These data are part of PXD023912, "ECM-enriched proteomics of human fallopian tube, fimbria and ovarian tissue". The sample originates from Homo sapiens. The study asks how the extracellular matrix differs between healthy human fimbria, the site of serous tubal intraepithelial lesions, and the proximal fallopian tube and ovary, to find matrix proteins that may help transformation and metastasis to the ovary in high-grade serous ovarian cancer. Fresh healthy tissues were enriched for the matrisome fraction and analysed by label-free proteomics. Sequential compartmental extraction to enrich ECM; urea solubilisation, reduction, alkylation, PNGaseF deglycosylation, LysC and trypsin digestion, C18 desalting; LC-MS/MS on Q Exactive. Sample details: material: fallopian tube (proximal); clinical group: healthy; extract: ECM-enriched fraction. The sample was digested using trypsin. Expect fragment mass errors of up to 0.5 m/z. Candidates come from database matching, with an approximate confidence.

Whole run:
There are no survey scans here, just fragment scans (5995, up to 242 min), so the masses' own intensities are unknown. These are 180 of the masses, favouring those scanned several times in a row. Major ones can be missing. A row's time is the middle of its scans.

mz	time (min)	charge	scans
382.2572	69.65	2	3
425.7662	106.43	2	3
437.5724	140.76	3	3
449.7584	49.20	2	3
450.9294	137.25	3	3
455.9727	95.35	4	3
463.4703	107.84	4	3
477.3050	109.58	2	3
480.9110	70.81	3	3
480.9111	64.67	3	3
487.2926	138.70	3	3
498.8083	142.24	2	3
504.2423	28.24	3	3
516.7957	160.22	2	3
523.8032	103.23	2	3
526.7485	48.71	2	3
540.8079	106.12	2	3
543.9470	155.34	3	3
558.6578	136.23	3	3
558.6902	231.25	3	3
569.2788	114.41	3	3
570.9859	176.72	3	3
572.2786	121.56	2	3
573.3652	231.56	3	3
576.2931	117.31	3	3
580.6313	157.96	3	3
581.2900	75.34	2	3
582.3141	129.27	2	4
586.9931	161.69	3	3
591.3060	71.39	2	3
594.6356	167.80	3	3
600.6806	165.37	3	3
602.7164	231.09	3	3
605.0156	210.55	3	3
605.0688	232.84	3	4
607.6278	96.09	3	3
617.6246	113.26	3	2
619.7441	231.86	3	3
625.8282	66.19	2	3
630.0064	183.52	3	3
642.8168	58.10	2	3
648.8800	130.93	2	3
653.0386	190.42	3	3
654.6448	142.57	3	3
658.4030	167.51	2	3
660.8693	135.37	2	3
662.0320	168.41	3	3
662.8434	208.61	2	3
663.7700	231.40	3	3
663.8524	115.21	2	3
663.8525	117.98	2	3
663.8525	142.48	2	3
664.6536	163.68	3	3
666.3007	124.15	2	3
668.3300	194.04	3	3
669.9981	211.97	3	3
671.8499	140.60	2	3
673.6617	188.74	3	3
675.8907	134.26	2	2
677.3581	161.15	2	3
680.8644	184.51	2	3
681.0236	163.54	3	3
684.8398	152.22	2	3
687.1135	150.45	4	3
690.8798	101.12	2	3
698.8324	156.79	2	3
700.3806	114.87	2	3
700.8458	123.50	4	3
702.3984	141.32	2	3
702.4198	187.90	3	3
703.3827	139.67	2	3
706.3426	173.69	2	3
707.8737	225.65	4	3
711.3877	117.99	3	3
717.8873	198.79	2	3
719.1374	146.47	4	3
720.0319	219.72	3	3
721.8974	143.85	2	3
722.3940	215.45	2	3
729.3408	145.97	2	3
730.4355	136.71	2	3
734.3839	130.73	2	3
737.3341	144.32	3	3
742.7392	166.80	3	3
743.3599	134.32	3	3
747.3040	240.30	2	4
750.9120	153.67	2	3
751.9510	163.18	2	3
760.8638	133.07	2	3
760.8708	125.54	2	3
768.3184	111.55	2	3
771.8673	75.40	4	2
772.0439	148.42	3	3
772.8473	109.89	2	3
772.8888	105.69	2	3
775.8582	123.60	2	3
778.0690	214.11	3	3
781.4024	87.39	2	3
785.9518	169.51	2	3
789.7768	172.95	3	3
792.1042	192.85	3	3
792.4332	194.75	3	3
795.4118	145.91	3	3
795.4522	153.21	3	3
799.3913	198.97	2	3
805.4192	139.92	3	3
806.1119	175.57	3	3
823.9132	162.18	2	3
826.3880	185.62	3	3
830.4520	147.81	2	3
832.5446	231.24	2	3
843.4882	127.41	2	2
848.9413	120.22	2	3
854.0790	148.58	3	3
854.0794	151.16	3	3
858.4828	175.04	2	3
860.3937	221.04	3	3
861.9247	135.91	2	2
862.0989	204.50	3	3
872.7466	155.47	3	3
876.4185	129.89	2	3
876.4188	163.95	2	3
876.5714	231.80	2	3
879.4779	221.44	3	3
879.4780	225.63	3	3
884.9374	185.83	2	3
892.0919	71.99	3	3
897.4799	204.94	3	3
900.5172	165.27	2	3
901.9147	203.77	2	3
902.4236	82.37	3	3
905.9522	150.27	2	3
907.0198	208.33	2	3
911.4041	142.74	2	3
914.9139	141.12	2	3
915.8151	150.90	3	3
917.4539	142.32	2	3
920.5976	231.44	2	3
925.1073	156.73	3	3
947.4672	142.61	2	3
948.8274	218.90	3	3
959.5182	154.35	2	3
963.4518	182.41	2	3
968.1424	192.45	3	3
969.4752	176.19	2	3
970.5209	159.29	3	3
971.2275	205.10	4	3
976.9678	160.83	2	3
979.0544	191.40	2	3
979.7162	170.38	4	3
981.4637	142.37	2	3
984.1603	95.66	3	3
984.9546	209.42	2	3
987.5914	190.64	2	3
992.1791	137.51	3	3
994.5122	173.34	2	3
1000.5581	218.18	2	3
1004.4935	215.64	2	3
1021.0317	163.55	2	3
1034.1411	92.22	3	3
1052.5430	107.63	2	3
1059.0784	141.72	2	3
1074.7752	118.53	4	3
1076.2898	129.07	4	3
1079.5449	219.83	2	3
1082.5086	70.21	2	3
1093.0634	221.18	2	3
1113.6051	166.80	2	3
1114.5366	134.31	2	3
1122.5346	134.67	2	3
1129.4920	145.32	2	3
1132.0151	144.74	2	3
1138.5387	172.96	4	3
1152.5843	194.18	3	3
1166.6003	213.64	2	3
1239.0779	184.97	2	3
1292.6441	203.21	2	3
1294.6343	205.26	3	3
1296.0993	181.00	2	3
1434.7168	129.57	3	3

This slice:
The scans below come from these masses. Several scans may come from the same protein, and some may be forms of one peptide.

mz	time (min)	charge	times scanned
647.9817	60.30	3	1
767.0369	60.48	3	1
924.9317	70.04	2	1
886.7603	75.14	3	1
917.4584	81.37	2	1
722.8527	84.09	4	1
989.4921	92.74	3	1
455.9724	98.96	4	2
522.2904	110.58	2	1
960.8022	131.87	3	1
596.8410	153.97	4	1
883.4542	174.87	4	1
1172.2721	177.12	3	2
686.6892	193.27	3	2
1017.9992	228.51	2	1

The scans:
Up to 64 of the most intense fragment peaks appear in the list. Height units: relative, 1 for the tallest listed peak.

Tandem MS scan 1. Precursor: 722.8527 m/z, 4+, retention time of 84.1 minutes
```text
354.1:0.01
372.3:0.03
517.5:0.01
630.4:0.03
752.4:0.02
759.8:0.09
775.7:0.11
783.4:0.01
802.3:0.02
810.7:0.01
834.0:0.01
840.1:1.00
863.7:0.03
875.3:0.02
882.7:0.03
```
Annotation: 775.7: y16 2+; 875.3: y19 2+; 759.8: y25 3+; 863.7: y29 3+; 882.7: y30 3+; 372.3: b5; 783.4: b10
ID: GDAGAP[+15.9949]GAP[+15.9949]GGKGDAGAP[+15.9949]GERGPP[+15.9949]GLAGAP[+15.9949]GLR, 0.30

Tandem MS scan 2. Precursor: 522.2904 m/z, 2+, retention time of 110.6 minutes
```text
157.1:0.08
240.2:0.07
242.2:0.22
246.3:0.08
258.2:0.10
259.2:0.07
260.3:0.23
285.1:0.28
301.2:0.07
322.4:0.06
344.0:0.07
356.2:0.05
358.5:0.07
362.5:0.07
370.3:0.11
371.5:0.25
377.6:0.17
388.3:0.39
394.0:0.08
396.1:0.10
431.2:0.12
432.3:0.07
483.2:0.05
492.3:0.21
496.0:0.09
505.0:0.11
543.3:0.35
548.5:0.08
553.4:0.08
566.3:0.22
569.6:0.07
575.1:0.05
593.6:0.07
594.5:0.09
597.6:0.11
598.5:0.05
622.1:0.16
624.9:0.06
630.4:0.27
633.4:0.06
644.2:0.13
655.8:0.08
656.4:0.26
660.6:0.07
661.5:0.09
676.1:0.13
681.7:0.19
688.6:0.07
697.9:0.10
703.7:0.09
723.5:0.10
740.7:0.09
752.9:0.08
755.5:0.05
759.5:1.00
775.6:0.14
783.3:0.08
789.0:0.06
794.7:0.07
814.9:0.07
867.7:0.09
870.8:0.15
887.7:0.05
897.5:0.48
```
Annotation: 260.3: y2; 388.3: y3; 630.4: y5; 759.5: y6; 887.7: y7; 157.1: b1; 285.1: b2; 543.3: b4; 656.4: b5; 897.5: b7; 370.3: y3-H2O
ID: [+43.0058]-LQEEIQLK, 0.90

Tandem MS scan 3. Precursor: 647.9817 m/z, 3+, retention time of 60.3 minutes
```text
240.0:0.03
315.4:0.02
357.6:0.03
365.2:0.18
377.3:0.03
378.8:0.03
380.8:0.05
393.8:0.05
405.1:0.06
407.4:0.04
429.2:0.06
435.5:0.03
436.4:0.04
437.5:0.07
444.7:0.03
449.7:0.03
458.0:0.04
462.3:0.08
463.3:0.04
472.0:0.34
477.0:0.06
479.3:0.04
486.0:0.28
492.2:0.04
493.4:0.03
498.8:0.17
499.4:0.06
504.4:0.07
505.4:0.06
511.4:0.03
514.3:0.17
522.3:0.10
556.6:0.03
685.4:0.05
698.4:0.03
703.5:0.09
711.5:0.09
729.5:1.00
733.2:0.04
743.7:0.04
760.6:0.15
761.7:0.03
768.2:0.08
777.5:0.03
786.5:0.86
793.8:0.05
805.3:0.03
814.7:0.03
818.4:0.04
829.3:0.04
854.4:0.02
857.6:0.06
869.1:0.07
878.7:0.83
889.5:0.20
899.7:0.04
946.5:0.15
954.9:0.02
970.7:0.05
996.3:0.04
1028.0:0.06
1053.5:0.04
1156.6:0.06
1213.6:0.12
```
Annotation: 462.3: y4; 729.5: y7; 365.2: y7 2+; 786.5: y8; 899.7: y9; 498.8: y10 2+; 1053.5: y11; 878.7: y18 2+; 889.5: b9; 946.5: b10; 522.3: b11 2+; 1156.6: b12; 1213.6: b13; 711.5: y7-H2O; 703.5: b15-H2O 2+
ID: GEP[+15.9949]GPHGIQGPIGPP[+15.9949]GEEGK, 0.70

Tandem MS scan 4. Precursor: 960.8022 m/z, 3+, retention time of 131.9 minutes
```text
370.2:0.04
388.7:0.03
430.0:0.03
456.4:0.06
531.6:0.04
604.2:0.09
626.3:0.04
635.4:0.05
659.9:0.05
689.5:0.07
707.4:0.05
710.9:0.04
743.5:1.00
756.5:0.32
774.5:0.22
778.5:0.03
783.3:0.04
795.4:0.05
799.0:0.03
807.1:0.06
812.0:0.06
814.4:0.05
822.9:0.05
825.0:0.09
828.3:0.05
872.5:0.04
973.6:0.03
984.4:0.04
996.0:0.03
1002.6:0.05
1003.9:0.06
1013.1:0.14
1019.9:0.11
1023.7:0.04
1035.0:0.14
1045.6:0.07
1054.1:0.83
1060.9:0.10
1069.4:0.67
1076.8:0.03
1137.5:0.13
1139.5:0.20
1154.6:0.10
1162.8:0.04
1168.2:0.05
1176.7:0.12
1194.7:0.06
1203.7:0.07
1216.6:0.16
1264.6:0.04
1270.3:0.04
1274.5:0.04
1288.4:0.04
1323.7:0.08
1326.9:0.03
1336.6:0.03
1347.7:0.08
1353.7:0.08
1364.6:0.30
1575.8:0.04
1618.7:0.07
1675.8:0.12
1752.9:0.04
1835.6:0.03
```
Annotation: 743.5: y7; 1054.1: y22 2+; 1139.5: y24 2+; 1288.4: y27 2+; 604.2: b6; 774.5: b8; 1752.9: b18; 1013.1: b22 2+; 1069.4: b23 2+; 1353.7: b29 2+; 756.5: b8-H2O; 1023.7: b11-H2O; 1137.5: b12-NH3; 710.9: b15-H2O 2+; 1060.9: b23-H2O 2+ or b23-NH3 2+; 1154.6: b12 or b25 2+
ID: GFTGLQGLP[+15.9949]GPP[+15.9949]GP[+15.9949]NGEQGSAGIP[+15.9949]GPFGPR, 0.25; or GFTGLQGLP[+15.9949]GP[+15.9949]P[+15.9949]GPNGEQGSAGIP[+15.9949]GPFGPR, 0.05
Too few site-determining ions to place the modification firmly.

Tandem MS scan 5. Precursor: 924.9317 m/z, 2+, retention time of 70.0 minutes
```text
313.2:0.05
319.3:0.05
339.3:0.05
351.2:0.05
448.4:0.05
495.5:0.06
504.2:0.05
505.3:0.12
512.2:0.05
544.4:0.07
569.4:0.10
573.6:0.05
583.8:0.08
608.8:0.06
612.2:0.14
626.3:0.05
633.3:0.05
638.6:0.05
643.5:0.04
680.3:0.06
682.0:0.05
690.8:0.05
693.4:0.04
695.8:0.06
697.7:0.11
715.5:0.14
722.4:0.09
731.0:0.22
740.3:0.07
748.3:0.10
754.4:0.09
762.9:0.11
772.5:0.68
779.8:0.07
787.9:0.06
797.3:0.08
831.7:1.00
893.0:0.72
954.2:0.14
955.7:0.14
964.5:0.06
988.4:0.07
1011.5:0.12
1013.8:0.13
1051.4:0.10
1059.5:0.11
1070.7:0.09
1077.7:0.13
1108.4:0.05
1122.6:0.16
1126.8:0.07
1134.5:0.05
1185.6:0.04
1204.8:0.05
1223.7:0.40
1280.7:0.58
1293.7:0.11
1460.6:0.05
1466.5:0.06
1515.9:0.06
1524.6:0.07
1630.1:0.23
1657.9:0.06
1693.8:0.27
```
Annotation: 319.3: y3; 448.4: y4; 505.3: y5; 715.5: y7; 772.5: y8; 1013.8: y11; 1126.8: y12; 1223.7: y13; 612.2: y13 2+; 1280.7: y14; 762.9: y16 2+; 569.4: b6; 626.3: b7; 1077.7: b12; 1134.5: b13; 1059.5: b12-H2O
ID: GPP[+15.9949]GP[+15.9949]MGPP[+15.9949]GLAGPP[+15.9949]GESGR, 0.40; or GPP[+15.9949]GPM[+15.9949]GPP[+15.9949]GLAGPP[+15.9949]GESGR, 0.25
Too few site-determining ions to place the modification firmly.

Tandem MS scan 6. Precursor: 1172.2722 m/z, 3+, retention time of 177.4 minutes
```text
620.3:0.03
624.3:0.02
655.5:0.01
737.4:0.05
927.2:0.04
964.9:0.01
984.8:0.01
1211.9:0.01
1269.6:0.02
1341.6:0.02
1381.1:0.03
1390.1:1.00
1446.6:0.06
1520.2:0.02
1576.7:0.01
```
Annotation: 620.3: y12 2+; 1390.1: y27 2+; 927.2: y27 3+; 1446.6: y28 2+; 624.3: b5; 737.4: b6
ID: DVFDFIPGSDQLNVISC[+57.0215]QGLAPSQGRPGLSLVK, 0.90

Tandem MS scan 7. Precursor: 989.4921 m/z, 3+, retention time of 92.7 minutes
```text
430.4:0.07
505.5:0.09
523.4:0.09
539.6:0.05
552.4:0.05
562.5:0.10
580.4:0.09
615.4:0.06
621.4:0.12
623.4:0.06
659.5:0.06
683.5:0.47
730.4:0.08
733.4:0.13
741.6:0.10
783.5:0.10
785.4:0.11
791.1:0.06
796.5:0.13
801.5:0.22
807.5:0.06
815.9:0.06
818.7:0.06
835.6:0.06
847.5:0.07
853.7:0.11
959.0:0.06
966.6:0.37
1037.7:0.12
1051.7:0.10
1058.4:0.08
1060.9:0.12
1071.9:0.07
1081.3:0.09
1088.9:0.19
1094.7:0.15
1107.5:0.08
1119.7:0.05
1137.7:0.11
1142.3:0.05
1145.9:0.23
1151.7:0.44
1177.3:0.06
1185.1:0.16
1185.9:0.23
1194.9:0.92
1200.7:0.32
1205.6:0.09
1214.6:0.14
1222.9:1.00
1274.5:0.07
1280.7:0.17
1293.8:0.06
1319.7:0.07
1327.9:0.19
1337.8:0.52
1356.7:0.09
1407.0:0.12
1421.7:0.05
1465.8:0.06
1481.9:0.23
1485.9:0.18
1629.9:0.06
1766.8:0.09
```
Annotation: 683.5: y7; 796.5: y8; 853.7: y9; 966.6: y10; 1037.7: y11; 1094.7: y12; 1151.7: y13; 1280.7: y14; 1337.8: y15; 1465.8: y16; 733.4: y16 2+; 791.1: y17 2+; 1060.9: y23 2+; 1145.9: y25 2+; 1222.9: y27 2+; 1327.9: y29 2+; 1356.7: y30 2+; 1407.0: y31 2+; 523.4: b6; 580.4: b7; 847.5: b10; 1629.9: b18; 1051.7: y23-H2O 2+; 505.5: b6-H2O; 562.5: b7-H2O; 659.5: b8-H2O
ID: GPTGPIGPP[+15.9949]GP[+15.9949]AGQP[+15.9949]GDKGEGGAP[+15.9949]GLP[+15.9949]GIAGPR, 0.55; or GPTGPIGP[+15.9949]P[+15.9949]GPAGQP[+15.9949]GDKGEGGAP[+15.9949]GLP[+15.9949]GIAGPR, 0.10
Too few site-determining ions to place the modification firmly.

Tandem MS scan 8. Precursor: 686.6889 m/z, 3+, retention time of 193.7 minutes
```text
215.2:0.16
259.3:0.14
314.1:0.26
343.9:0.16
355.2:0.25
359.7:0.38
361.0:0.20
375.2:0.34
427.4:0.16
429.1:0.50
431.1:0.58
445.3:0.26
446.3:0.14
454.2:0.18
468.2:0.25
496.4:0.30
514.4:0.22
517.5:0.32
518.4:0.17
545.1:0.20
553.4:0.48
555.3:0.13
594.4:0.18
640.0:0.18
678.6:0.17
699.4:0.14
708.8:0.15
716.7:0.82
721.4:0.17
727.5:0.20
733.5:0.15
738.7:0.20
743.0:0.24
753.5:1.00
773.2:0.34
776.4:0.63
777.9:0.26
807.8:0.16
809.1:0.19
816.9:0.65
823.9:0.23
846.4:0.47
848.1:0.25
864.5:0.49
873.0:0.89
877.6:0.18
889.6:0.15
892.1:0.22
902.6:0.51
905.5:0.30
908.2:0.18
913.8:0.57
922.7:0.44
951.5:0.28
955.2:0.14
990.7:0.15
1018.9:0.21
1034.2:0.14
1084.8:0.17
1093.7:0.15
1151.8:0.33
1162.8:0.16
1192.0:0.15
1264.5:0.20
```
Annotation: 375.2: y3; 776.4: y7; 889.6: y8; 445.3: y8 2+; 990.7: y9; 716.7: y13 2+; 773.2: y14 2+; 816.9: y15 2+; 873.0: y16 2+; 922.7: y17 2+; 215.2: b2; 314.1: b3; 427.4: b4; 514.4: b5
ID: DVVLSIVNDLTIAESNCPR, 0.99

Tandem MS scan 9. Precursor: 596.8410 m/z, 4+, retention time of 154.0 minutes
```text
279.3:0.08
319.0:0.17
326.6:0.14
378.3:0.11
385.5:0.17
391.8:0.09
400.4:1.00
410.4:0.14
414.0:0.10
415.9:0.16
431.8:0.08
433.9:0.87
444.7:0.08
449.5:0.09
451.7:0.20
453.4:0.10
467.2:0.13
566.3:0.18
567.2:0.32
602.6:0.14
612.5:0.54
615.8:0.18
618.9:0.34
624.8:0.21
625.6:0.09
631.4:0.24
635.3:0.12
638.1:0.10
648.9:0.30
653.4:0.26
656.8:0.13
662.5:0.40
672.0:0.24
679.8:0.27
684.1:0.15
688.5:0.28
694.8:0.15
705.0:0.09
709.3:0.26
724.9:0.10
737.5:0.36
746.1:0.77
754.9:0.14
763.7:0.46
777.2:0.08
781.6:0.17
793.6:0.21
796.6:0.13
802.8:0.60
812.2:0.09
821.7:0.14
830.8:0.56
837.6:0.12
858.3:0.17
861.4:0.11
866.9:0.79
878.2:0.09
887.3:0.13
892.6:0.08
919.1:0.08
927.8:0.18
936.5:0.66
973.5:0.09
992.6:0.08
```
Annotation: 400.4: y4; 612.5: y6; 796.6: y8; 631.4: y13 2+; 688.5: y14 2+; 746.1: y15 2+; 802.8: y16 2+; 866.9: y17 2+; 653.4: b6; 781.6: b7; 830.8: b16 2+; 887.3: b17 2+; 936.5: b18 2+; 992.6: b9-NH3
ID: QLINALQIN[+0.9840]NTAVGHALVLPAGR, 0.65; or QLINALQINN[+0.9840]TAVGHALVLPAGR, 0.30
Too few site-determining ions to place the modification firmly.

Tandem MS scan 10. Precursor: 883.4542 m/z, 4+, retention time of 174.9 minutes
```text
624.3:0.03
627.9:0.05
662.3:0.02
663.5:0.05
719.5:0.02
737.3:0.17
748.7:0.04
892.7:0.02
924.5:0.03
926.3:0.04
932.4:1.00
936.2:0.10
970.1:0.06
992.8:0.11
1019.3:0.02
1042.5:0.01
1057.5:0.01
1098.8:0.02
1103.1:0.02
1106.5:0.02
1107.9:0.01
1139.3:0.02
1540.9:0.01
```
Compared with scan 6, this peptide measures about 15.99 Da heavier. Shared peaks include that scan's b5 and b6. Shifted by that mass, divided by the ion's charge: that scan's y12 2+ to 627.9, y27 3+ to 932.4.
Annotation: 627.9: y12 2+; 663.5: y13 2+; 748.7: y15 2+; 936.2: y18 2+; 992.8: y19 2+; 662.3: y19 3+; 932.4: y27 3+; 970.1: y28 3+; 624.3: b5; 737.3: b6; 924.5: y9-H2O
ID: DVFDFIPGSDQLNVISC[+57.0215]QGLAPSQGRP[+15.9949]GLSLVK, 0.70

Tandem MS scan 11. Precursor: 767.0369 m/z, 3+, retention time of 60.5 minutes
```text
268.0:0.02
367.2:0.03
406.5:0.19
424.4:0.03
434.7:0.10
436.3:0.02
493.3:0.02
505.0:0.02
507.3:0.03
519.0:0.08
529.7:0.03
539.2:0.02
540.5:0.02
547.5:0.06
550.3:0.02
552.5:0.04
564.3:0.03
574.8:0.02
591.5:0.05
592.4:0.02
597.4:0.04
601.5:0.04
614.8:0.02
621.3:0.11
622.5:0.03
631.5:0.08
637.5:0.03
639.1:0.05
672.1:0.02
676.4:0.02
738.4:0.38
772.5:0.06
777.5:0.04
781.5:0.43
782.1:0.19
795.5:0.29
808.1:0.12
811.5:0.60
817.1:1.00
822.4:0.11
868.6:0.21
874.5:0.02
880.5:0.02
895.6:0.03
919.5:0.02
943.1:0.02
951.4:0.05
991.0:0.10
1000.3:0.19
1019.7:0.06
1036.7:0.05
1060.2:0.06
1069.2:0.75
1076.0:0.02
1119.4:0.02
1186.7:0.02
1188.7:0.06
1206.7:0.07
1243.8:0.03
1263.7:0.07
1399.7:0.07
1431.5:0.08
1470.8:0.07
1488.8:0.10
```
Annotation: 601.5: y6; 811.5: y8; 406.5: y8 2+; 868.6: y9; 434.7: y9 2+; 1036.7: y11; 519.0: y11 2+; 547.5: y12 2+; 781.5: y18 2+; 817.1: y19 2+; 1000.3: y23 2+; 738.4: b9; 795.5: b10; 1206.7: b15; 1263.7: b16; 1488.8: b19; 808.1: y19-H2O 2+; 493.3: b6-H2O; 550.3: b7-H2O; 777.5: b10-H2O; 874.5: b11-H2O; 1188.7: b15-H2O; 1470.8: b19-H2O
ID: GEGGPP[+15.9949]GVAGPP[+15.9949]GGSGPAGPP[+15.9949]GP[+15.9949]QGVK, 0.25; or GEGGPP[+15.9949]GVAGPP[+15.9949]GGSGPAGP[+15.9949]P[+15.9949]GPQGVK, 0.10
Too few site-determining ions to place the modification firmly.

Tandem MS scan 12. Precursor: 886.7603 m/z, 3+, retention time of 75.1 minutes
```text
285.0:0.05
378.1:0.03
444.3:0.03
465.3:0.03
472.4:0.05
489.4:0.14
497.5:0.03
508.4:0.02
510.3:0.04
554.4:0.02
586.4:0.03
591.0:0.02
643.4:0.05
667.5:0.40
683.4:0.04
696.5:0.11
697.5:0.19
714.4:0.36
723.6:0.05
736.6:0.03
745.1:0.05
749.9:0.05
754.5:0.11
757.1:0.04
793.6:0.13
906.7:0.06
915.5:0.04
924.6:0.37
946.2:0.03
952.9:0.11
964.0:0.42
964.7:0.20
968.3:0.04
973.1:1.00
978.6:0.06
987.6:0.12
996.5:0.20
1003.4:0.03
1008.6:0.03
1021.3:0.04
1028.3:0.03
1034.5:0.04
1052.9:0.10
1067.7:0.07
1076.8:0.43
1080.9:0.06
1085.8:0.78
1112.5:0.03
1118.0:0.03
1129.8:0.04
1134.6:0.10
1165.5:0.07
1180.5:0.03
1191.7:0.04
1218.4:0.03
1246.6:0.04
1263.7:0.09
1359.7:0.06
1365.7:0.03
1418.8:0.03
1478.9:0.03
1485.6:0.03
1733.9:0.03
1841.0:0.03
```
Annotation: 497.5: y5; 554.4: y6; 667.5: y7; 754.5: y8; 924.6: y10; 591.0: y13 2+; 683.4: y15 2+; 973.1: y22 2+; 1008.6: y23 2+; 1085.8: y25 2+; 489.4: b5; 586.4: b6; 643.4: b7; 714.4: b8; 1478.9: b17; 952.9: b22 2+; 996.5: b23 2+; 793.6: y9-H2O; 906.7: y10-H2O; 978.6: y11-NH3; 964.0: y22-H2O 2+; 1028.3: y24-H2O 2+; 1076.8: y25-H2O 2+; 472.4: b5-NH3; 696.5: b8-H2O; 697.5: b8-NH3; 987.6: b23-H2O 2+; 1052.9: b24 2+ or y12
ID: GFP[+15.9949]GNPGAP[+15.9949]GSPGPAGQQGAIGSP[+15.9949]GPAGPR, 0.20; or GFP[+15.9949]GNPGAPGSP[+15.9949]GPAGQQGAIGSP[+15.9949]GPAGPR, 0.20
Too few site-determining ions to place the modification firmly.

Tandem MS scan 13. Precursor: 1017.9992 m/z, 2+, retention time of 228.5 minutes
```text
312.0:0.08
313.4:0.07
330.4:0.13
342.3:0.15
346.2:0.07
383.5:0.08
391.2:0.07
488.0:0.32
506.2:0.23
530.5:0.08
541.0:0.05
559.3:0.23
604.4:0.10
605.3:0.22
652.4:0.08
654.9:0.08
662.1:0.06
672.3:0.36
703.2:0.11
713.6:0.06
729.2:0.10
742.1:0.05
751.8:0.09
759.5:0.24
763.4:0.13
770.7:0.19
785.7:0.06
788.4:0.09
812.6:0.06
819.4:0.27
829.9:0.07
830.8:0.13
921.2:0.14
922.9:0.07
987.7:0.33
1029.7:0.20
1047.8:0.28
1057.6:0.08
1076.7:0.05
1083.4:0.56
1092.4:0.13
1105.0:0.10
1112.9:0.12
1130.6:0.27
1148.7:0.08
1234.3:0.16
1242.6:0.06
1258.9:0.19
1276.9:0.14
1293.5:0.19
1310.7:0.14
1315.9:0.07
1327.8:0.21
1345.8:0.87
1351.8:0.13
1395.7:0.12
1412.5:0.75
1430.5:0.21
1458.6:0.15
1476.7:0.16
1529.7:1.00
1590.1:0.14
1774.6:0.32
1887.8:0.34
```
Annotation: 391.2: y3; 506.2: y4; 605.3: y5; 819.4: y7; 1047.8: y9; 1148.7: y10; 1276.9: y11; 1476.7: y13; 488.0: b4; 559.3: b5; 672.3: b6; 759.5: b7; 1430.5: b13; 1529.7: b14; 1029.7: y9-H2O; 1130.6: y10-H2O; 829.9: y15-H2O 2+; 541.0: b5-H2O; 1083.4: b10-H2O; 1412.5: b13-H2O
ID: [+43.0058]-DAEEAISQTIDTIVDMIK, 0.90

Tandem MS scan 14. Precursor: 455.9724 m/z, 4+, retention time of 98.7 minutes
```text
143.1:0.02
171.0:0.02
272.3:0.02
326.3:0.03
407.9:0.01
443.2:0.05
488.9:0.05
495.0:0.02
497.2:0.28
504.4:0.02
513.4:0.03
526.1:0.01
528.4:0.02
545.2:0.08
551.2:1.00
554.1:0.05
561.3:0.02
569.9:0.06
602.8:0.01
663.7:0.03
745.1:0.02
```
Annotation: none made
ID: no confident match

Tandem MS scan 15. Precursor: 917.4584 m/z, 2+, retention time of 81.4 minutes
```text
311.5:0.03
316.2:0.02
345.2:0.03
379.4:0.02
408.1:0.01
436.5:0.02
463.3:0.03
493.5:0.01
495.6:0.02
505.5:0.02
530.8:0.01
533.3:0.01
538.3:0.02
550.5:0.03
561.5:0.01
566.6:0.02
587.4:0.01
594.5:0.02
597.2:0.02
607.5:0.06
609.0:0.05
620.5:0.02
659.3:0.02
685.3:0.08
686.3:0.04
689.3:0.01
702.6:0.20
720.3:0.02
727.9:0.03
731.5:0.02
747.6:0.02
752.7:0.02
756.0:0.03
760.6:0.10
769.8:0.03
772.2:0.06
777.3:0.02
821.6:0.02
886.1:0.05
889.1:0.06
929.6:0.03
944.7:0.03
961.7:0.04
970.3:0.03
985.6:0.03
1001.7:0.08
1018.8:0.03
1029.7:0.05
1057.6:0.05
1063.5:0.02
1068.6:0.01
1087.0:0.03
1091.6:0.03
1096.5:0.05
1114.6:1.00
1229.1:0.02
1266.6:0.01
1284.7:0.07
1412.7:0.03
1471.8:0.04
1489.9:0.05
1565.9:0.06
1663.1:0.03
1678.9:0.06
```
Annotation: 345.2: y3; 760.6: y8; 944.7: y10; 1001.7: y11; 1114.6: y12; 1284.7: y14; 1412.7: y15; 889.1: y19 2+; 550.5: b6; 607.5: b7; 1489.9: b17; 685.3: y7-H2O; 1663.1: y18-NH3; 702.6: b8-H2O; 985.6: b11-H2O; 1057.6: b12-NH3; 1471.8: b17-H2O; 686.3: y7-H2O iso1
ID: GPP[+15.9949]GPQGLP[+15.9949]GLAGTAGEP[+15.9949]GR, 0.65

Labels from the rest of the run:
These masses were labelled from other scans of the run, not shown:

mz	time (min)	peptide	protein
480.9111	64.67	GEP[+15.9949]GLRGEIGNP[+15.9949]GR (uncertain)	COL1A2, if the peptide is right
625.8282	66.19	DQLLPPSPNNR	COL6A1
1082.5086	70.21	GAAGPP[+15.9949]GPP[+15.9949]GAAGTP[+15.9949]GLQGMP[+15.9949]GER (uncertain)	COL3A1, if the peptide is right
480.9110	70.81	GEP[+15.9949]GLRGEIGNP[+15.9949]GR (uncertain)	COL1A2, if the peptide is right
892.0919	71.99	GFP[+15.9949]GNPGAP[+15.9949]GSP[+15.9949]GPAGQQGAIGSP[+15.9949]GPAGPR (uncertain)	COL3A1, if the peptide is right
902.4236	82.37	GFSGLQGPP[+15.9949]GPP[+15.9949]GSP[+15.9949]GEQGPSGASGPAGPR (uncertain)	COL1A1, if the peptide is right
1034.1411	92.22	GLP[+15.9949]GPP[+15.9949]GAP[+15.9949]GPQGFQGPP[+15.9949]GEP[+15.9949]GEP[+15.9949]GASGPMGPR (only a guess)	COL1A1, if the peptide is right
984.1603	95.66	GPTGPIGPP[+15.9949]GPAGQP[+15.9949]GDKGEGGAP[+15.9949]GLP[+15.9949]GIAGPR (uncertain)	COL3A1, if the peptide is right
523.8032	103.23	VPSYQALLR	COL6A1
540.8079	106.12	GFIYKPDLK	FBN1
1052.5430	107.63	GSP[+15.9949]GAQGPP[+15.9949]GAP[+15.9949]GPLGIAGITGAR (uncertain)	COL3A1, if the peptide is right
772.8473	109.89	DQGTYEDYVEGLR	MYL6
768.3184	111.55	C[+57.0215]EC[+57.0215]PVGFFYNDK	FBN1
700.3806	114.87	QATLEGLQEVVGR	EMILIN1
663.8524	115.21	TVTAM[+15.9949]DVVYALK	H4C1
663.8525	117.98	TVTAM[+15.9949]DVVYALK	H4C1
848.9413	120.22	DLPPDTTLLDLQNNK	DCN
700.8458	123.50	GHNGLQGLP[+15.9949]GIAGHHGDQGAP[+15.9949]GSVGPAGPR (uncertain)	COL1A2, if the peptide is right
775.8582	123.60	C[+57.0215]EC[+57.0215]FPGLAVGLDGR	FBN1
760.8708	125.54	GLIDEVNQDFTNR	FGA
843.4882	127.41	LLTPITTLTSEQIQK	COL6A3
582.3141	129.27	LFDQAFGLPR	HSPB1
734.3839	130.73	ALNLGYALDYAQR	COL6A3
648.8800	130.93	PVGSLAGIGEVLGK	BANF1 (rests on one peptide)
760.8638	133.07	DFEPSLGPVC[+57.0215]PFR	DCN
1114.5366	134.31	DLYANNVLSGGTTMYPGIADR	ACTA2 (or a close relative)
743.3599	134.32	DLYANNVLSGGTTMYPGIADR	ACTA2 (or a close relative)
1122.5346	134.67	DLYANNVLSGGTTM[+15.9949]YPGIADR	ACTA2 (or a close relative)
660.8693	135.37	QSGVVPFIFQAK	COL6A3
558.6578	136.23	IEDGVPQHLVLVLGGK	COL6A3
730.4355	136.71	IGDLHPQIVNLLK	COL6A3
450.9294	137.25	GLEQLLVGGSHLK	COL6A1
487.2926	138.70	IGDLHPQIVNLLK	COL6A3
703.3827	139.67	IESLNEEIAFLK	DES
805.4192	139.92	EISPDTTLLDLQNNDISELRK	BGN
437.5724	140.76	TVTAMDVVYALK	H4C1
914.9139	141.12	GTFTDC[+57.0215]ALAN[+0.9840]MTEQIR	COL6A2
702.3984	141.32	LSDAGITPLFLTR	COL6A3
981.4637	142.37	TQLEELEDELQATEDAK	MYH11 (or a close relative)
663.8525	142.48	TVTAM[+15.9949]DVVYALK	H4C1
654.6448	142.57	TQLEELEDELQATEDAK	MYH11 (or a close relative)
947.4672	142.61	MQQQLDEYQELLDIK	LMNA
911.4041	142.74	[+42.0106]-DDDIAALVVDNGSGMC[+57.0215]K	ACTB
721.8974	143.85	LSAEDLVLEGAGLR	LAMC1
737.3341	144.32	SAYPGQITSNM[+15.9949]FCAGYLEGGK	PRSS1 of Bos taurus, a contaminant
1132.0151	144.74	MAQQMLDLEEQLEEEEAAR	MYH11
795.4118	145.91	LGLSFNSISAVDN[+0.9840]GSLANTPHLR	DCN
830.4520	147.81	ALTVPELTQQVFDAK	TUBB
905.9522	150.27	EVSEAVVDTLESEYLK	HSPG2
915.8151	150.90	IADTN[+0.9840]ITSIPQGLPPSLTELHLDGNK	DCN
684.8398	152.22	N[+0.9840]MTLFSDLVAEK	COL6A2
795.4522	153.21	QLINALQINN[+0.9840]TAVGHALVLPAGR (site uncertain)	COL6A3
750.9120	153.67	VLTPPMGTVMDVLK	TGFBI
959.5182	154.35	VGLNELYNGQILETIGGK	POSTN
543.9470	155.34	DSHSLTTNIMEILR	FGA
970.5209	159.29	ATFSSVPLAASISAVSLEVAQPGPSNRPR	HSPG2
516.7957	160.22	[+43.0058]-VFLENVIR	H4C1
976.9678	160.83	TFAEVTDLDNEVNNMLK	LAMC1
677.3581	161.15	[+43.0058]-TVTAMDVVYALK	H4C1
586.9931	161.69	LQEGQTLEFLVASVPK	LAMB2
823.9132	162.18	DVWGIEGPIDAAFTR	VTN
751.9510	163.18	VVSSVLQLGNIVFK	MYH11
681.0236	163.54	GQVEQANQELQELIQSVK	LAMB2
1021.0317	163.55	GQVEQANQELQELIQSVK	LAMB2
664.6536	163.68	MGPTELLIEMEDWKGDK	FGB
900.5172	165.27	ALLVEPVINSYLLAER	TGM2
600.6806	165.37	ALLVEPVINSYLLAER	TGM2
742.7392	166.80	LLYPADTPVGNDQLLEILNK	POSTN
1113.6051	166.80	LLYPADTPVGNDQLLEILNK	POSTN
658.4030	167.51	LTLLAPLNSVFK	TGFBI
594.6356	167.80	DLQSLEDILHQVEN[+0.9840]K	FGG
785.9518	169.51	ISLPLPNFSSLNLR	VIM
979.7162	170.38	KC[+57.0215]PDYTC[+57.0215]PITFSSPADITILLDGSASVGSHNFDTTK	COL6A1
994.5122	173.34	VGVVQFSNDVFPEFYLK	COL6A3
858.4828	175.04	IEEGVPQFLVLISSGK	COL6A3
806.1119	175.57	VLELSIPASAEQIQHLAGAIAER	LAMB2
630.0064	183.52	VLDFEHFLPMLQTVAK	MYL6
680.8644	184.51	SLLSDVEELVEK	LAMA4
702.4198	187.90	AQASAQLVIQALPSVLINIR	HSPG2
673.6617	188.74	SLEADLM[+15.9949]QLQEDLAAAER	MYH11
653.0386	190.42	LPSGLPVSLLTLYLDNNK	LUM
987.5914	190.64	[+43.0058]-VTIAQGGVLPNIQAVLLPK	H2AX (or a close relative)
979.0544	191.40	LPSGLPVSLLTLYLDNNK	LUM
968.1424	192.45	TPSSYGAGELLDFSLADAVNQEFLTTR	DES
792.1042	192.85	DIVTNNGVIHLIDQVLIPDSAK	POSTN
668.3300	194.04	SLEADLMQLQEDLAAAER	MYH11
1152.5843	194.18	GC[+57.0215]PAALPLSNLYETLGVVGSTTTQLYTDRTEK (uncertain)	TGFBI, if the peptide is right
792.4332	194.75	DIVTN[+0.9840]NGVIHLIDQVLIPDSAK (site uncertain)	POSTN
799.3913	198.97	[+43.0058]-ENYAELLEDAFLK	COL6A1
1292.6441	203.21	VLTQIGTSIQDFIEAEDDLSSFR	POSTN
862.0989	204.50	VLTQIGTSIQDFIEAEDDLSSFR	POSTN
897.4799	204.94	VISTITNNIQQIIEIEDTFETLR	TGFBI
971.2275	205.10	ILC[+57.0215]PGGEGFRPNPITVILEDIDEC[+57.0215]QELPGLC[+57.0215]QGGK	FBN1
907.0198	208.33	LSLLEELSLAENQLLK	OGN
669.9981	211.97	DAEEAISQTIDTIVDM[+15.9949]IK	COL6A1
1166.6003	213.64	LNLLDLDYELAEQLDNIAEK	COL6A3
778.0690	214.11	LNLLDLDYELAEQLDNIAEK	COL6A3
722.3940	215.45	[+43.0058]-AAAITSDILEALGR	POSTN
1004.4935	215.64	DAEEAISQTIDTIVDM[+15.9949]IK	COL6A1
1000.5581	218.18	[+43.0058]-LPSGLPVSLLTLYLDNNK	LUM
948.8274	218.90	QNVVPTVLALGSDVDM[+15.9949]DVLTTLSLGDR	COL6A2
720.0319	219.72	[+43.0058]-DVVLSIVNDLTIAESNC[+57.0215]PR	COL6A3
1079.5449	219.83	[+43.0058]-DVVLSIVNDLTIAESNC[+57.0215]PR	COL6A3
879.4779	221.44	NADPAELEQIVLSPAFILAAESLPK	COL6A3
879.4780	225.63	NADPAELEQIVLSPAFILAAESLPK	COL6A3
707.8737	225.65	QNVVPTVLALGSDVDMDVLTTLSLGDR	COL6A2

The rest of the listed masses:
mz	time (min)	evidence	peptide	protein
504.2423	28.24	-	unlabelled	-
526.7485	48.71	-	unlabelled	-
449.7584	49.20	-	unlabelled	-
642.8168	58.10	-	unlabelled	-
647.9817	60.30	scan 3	GEP[+15.9949]GPHGIQGPIGPP[+15.9949]GEEGK (uncertain)	COL5A2, if the peptide is right
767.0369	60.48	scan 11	GEGGPP[+15.9949]GVAGPP[+15.9949]GGSGPAGPP[+15.9949]GP[+15.9949]QGVK (only a guess)	COL3A1, if the peptide is right
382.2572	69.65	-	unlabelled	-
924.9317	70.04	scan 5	GPP[+15.9949]GP[+15.9949]MGPP[+15.9949]GLAGPP[+15.9949]GESGR (only a guess)	COL1A1, if the peptide is right
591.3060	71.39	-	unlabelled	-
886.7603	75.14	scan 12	GFP[+15.9949]GNPGAP[+15.9949]GSPGPAGQQGAIGSP[+15.9949]GPAGPR (only a guess)	COL3A1, if the peptide is right
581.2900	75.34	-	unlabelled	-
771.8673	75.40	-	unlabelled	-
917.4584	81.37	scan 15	GPP[+15.9949]GPQGLP[+15.9949]GLAGTAGEP[+15.9949]GR (uncertain)	COL3A1, if the peptide is right
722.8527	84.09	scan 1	GDAGAP[+15.9949]GAP[+15.9949]GGKGDAGAP[+15.9949]GERGPP[+15.9949]GLAGAP[+15.9949]GLR (only a guess)	COL3A1, if the peptide is right
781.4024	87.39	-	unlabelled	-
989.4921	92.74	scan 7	GPTGPIGPP[+15.9949]GP[+15.9949]AGQP[+15.9949]GDKGEGGAP[+15.9949]GLP[+15.9949]GIAGPR (uncertain)	COL3A1, if the peptide is right
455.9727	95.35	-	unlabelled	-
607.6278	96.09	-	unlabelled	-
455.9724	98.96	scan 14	unlabelled	-
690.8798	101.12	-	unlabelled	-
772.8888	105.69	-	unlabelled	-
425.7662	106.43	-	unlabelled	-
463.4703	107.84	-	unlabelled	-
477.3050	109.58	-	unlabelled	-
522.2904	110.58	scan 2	[+43.0058]-LQEEIQLK	DES
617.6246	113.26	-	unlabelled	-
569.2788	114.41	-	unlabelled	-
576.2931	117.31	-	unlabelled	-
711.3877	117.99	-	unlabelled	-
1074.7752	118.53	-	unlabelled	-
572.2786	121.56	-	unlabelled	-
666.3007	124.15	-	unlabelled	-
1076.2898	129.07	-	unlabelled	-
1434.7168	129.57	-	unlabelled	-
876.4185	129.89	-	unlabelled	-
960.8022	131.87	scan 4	GFTGLQGLP[+15.9949]GPP[+15.9949]GP[+15.9949]NGEQGSAGIP[+15.9949]GPFGPR (only a guess)	COL5A2, if the peptide is right
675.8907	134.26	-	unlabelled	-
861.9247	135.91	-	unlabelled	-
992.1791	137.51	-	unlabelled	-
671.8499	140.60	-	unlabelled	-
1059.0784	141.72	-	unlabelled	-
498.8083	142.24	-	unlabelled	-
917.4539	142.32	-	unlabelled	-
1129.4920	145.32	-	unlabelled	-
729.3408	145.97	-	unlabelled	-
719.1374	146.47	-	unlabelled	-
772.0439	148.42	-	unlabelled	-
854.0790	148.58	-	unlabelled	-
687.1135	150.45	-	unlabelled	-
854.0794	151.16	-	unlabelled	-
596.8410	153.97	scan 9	QLINALQIN[+0.9840]NTAVGHALVLPAGR (site uncertain)	COL6A3
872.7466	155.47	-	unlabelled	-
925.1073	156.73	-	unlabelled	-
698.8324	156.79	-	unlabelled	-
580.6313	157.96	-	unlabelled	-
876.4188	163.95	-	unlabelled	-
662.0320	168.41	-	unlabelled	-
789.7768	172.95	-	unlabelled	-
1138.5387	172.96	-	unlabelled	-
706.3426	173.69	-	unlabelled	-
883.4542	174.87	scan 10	DVFDFIPGSDQLNVISC[+57.0215]QGLAPSQGRP[+15.9949]GLSLVK (uncertain)	COL6A1, if the peptide is right
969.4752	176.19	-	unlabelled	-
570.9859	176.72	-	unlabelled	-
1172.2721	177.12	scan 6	DVFDFIPGSDQLNVISC[+57.0215]QGLAPSQGRPGLSLVK	COL6A1
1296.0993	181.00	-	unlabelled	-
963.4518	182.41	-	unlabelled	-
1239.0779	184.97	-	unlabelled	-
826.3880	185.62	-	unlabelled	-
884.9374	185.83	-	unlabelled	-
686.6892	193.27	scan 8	DVVLSIVNDLTIAESNCPR	COL6A3
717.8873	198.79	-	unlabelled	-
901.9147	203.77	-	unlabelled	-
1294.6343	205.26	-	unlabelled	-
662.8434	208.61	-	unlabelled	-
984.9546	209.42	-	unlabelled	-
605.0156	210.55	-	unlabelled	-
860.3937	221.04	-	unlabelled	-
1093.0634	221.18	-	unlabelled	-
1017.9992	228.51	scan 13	[+43.0058]-DAEEAISQTIDTIVDMIK	COL6A1
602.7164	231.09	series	likely a PEG-type polymer or detergent, one of a series 44.026 Da apart in neutral mass	-
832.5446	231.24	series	likely a PEG-type polymer or detergent, one of a series 44.026 Da apart in neutral mass	-
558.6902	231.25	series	likely a PEG-type polymer or detergent, one of a series 44.026 Da apart in neutral mass	-
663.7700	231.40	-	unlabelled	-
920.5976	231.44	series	likely a PEG-type polymer or detergent, one of a series 44.026 Da apart in neutral mass	-
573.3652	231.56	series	likely a PEG-type polymer or detergent, one of a series 44.026 Da apart in neutral mass	-
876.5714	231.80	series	likely a PEG-type polymer or detergent, one of a series 44.026 Da apart in neutral mass	-
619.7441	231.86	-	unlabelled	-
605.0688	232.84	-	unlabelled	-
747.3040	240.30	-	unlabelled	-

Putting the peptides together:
- Scans 6 and 13: 2 peptides of Collagen alpha-1(VI) chain (COL6A1, P12109). These scans cover residues 223-240 and 758-790 of its 1028 residues. Scan 10 may belong here too.
- Scans 8 and 9: 2 peptides of Collagen alpha-3(VI) chain (COL6A3, P12111). These scans cover residues 2423-2441 and 2550-2572 of its 3177 residues.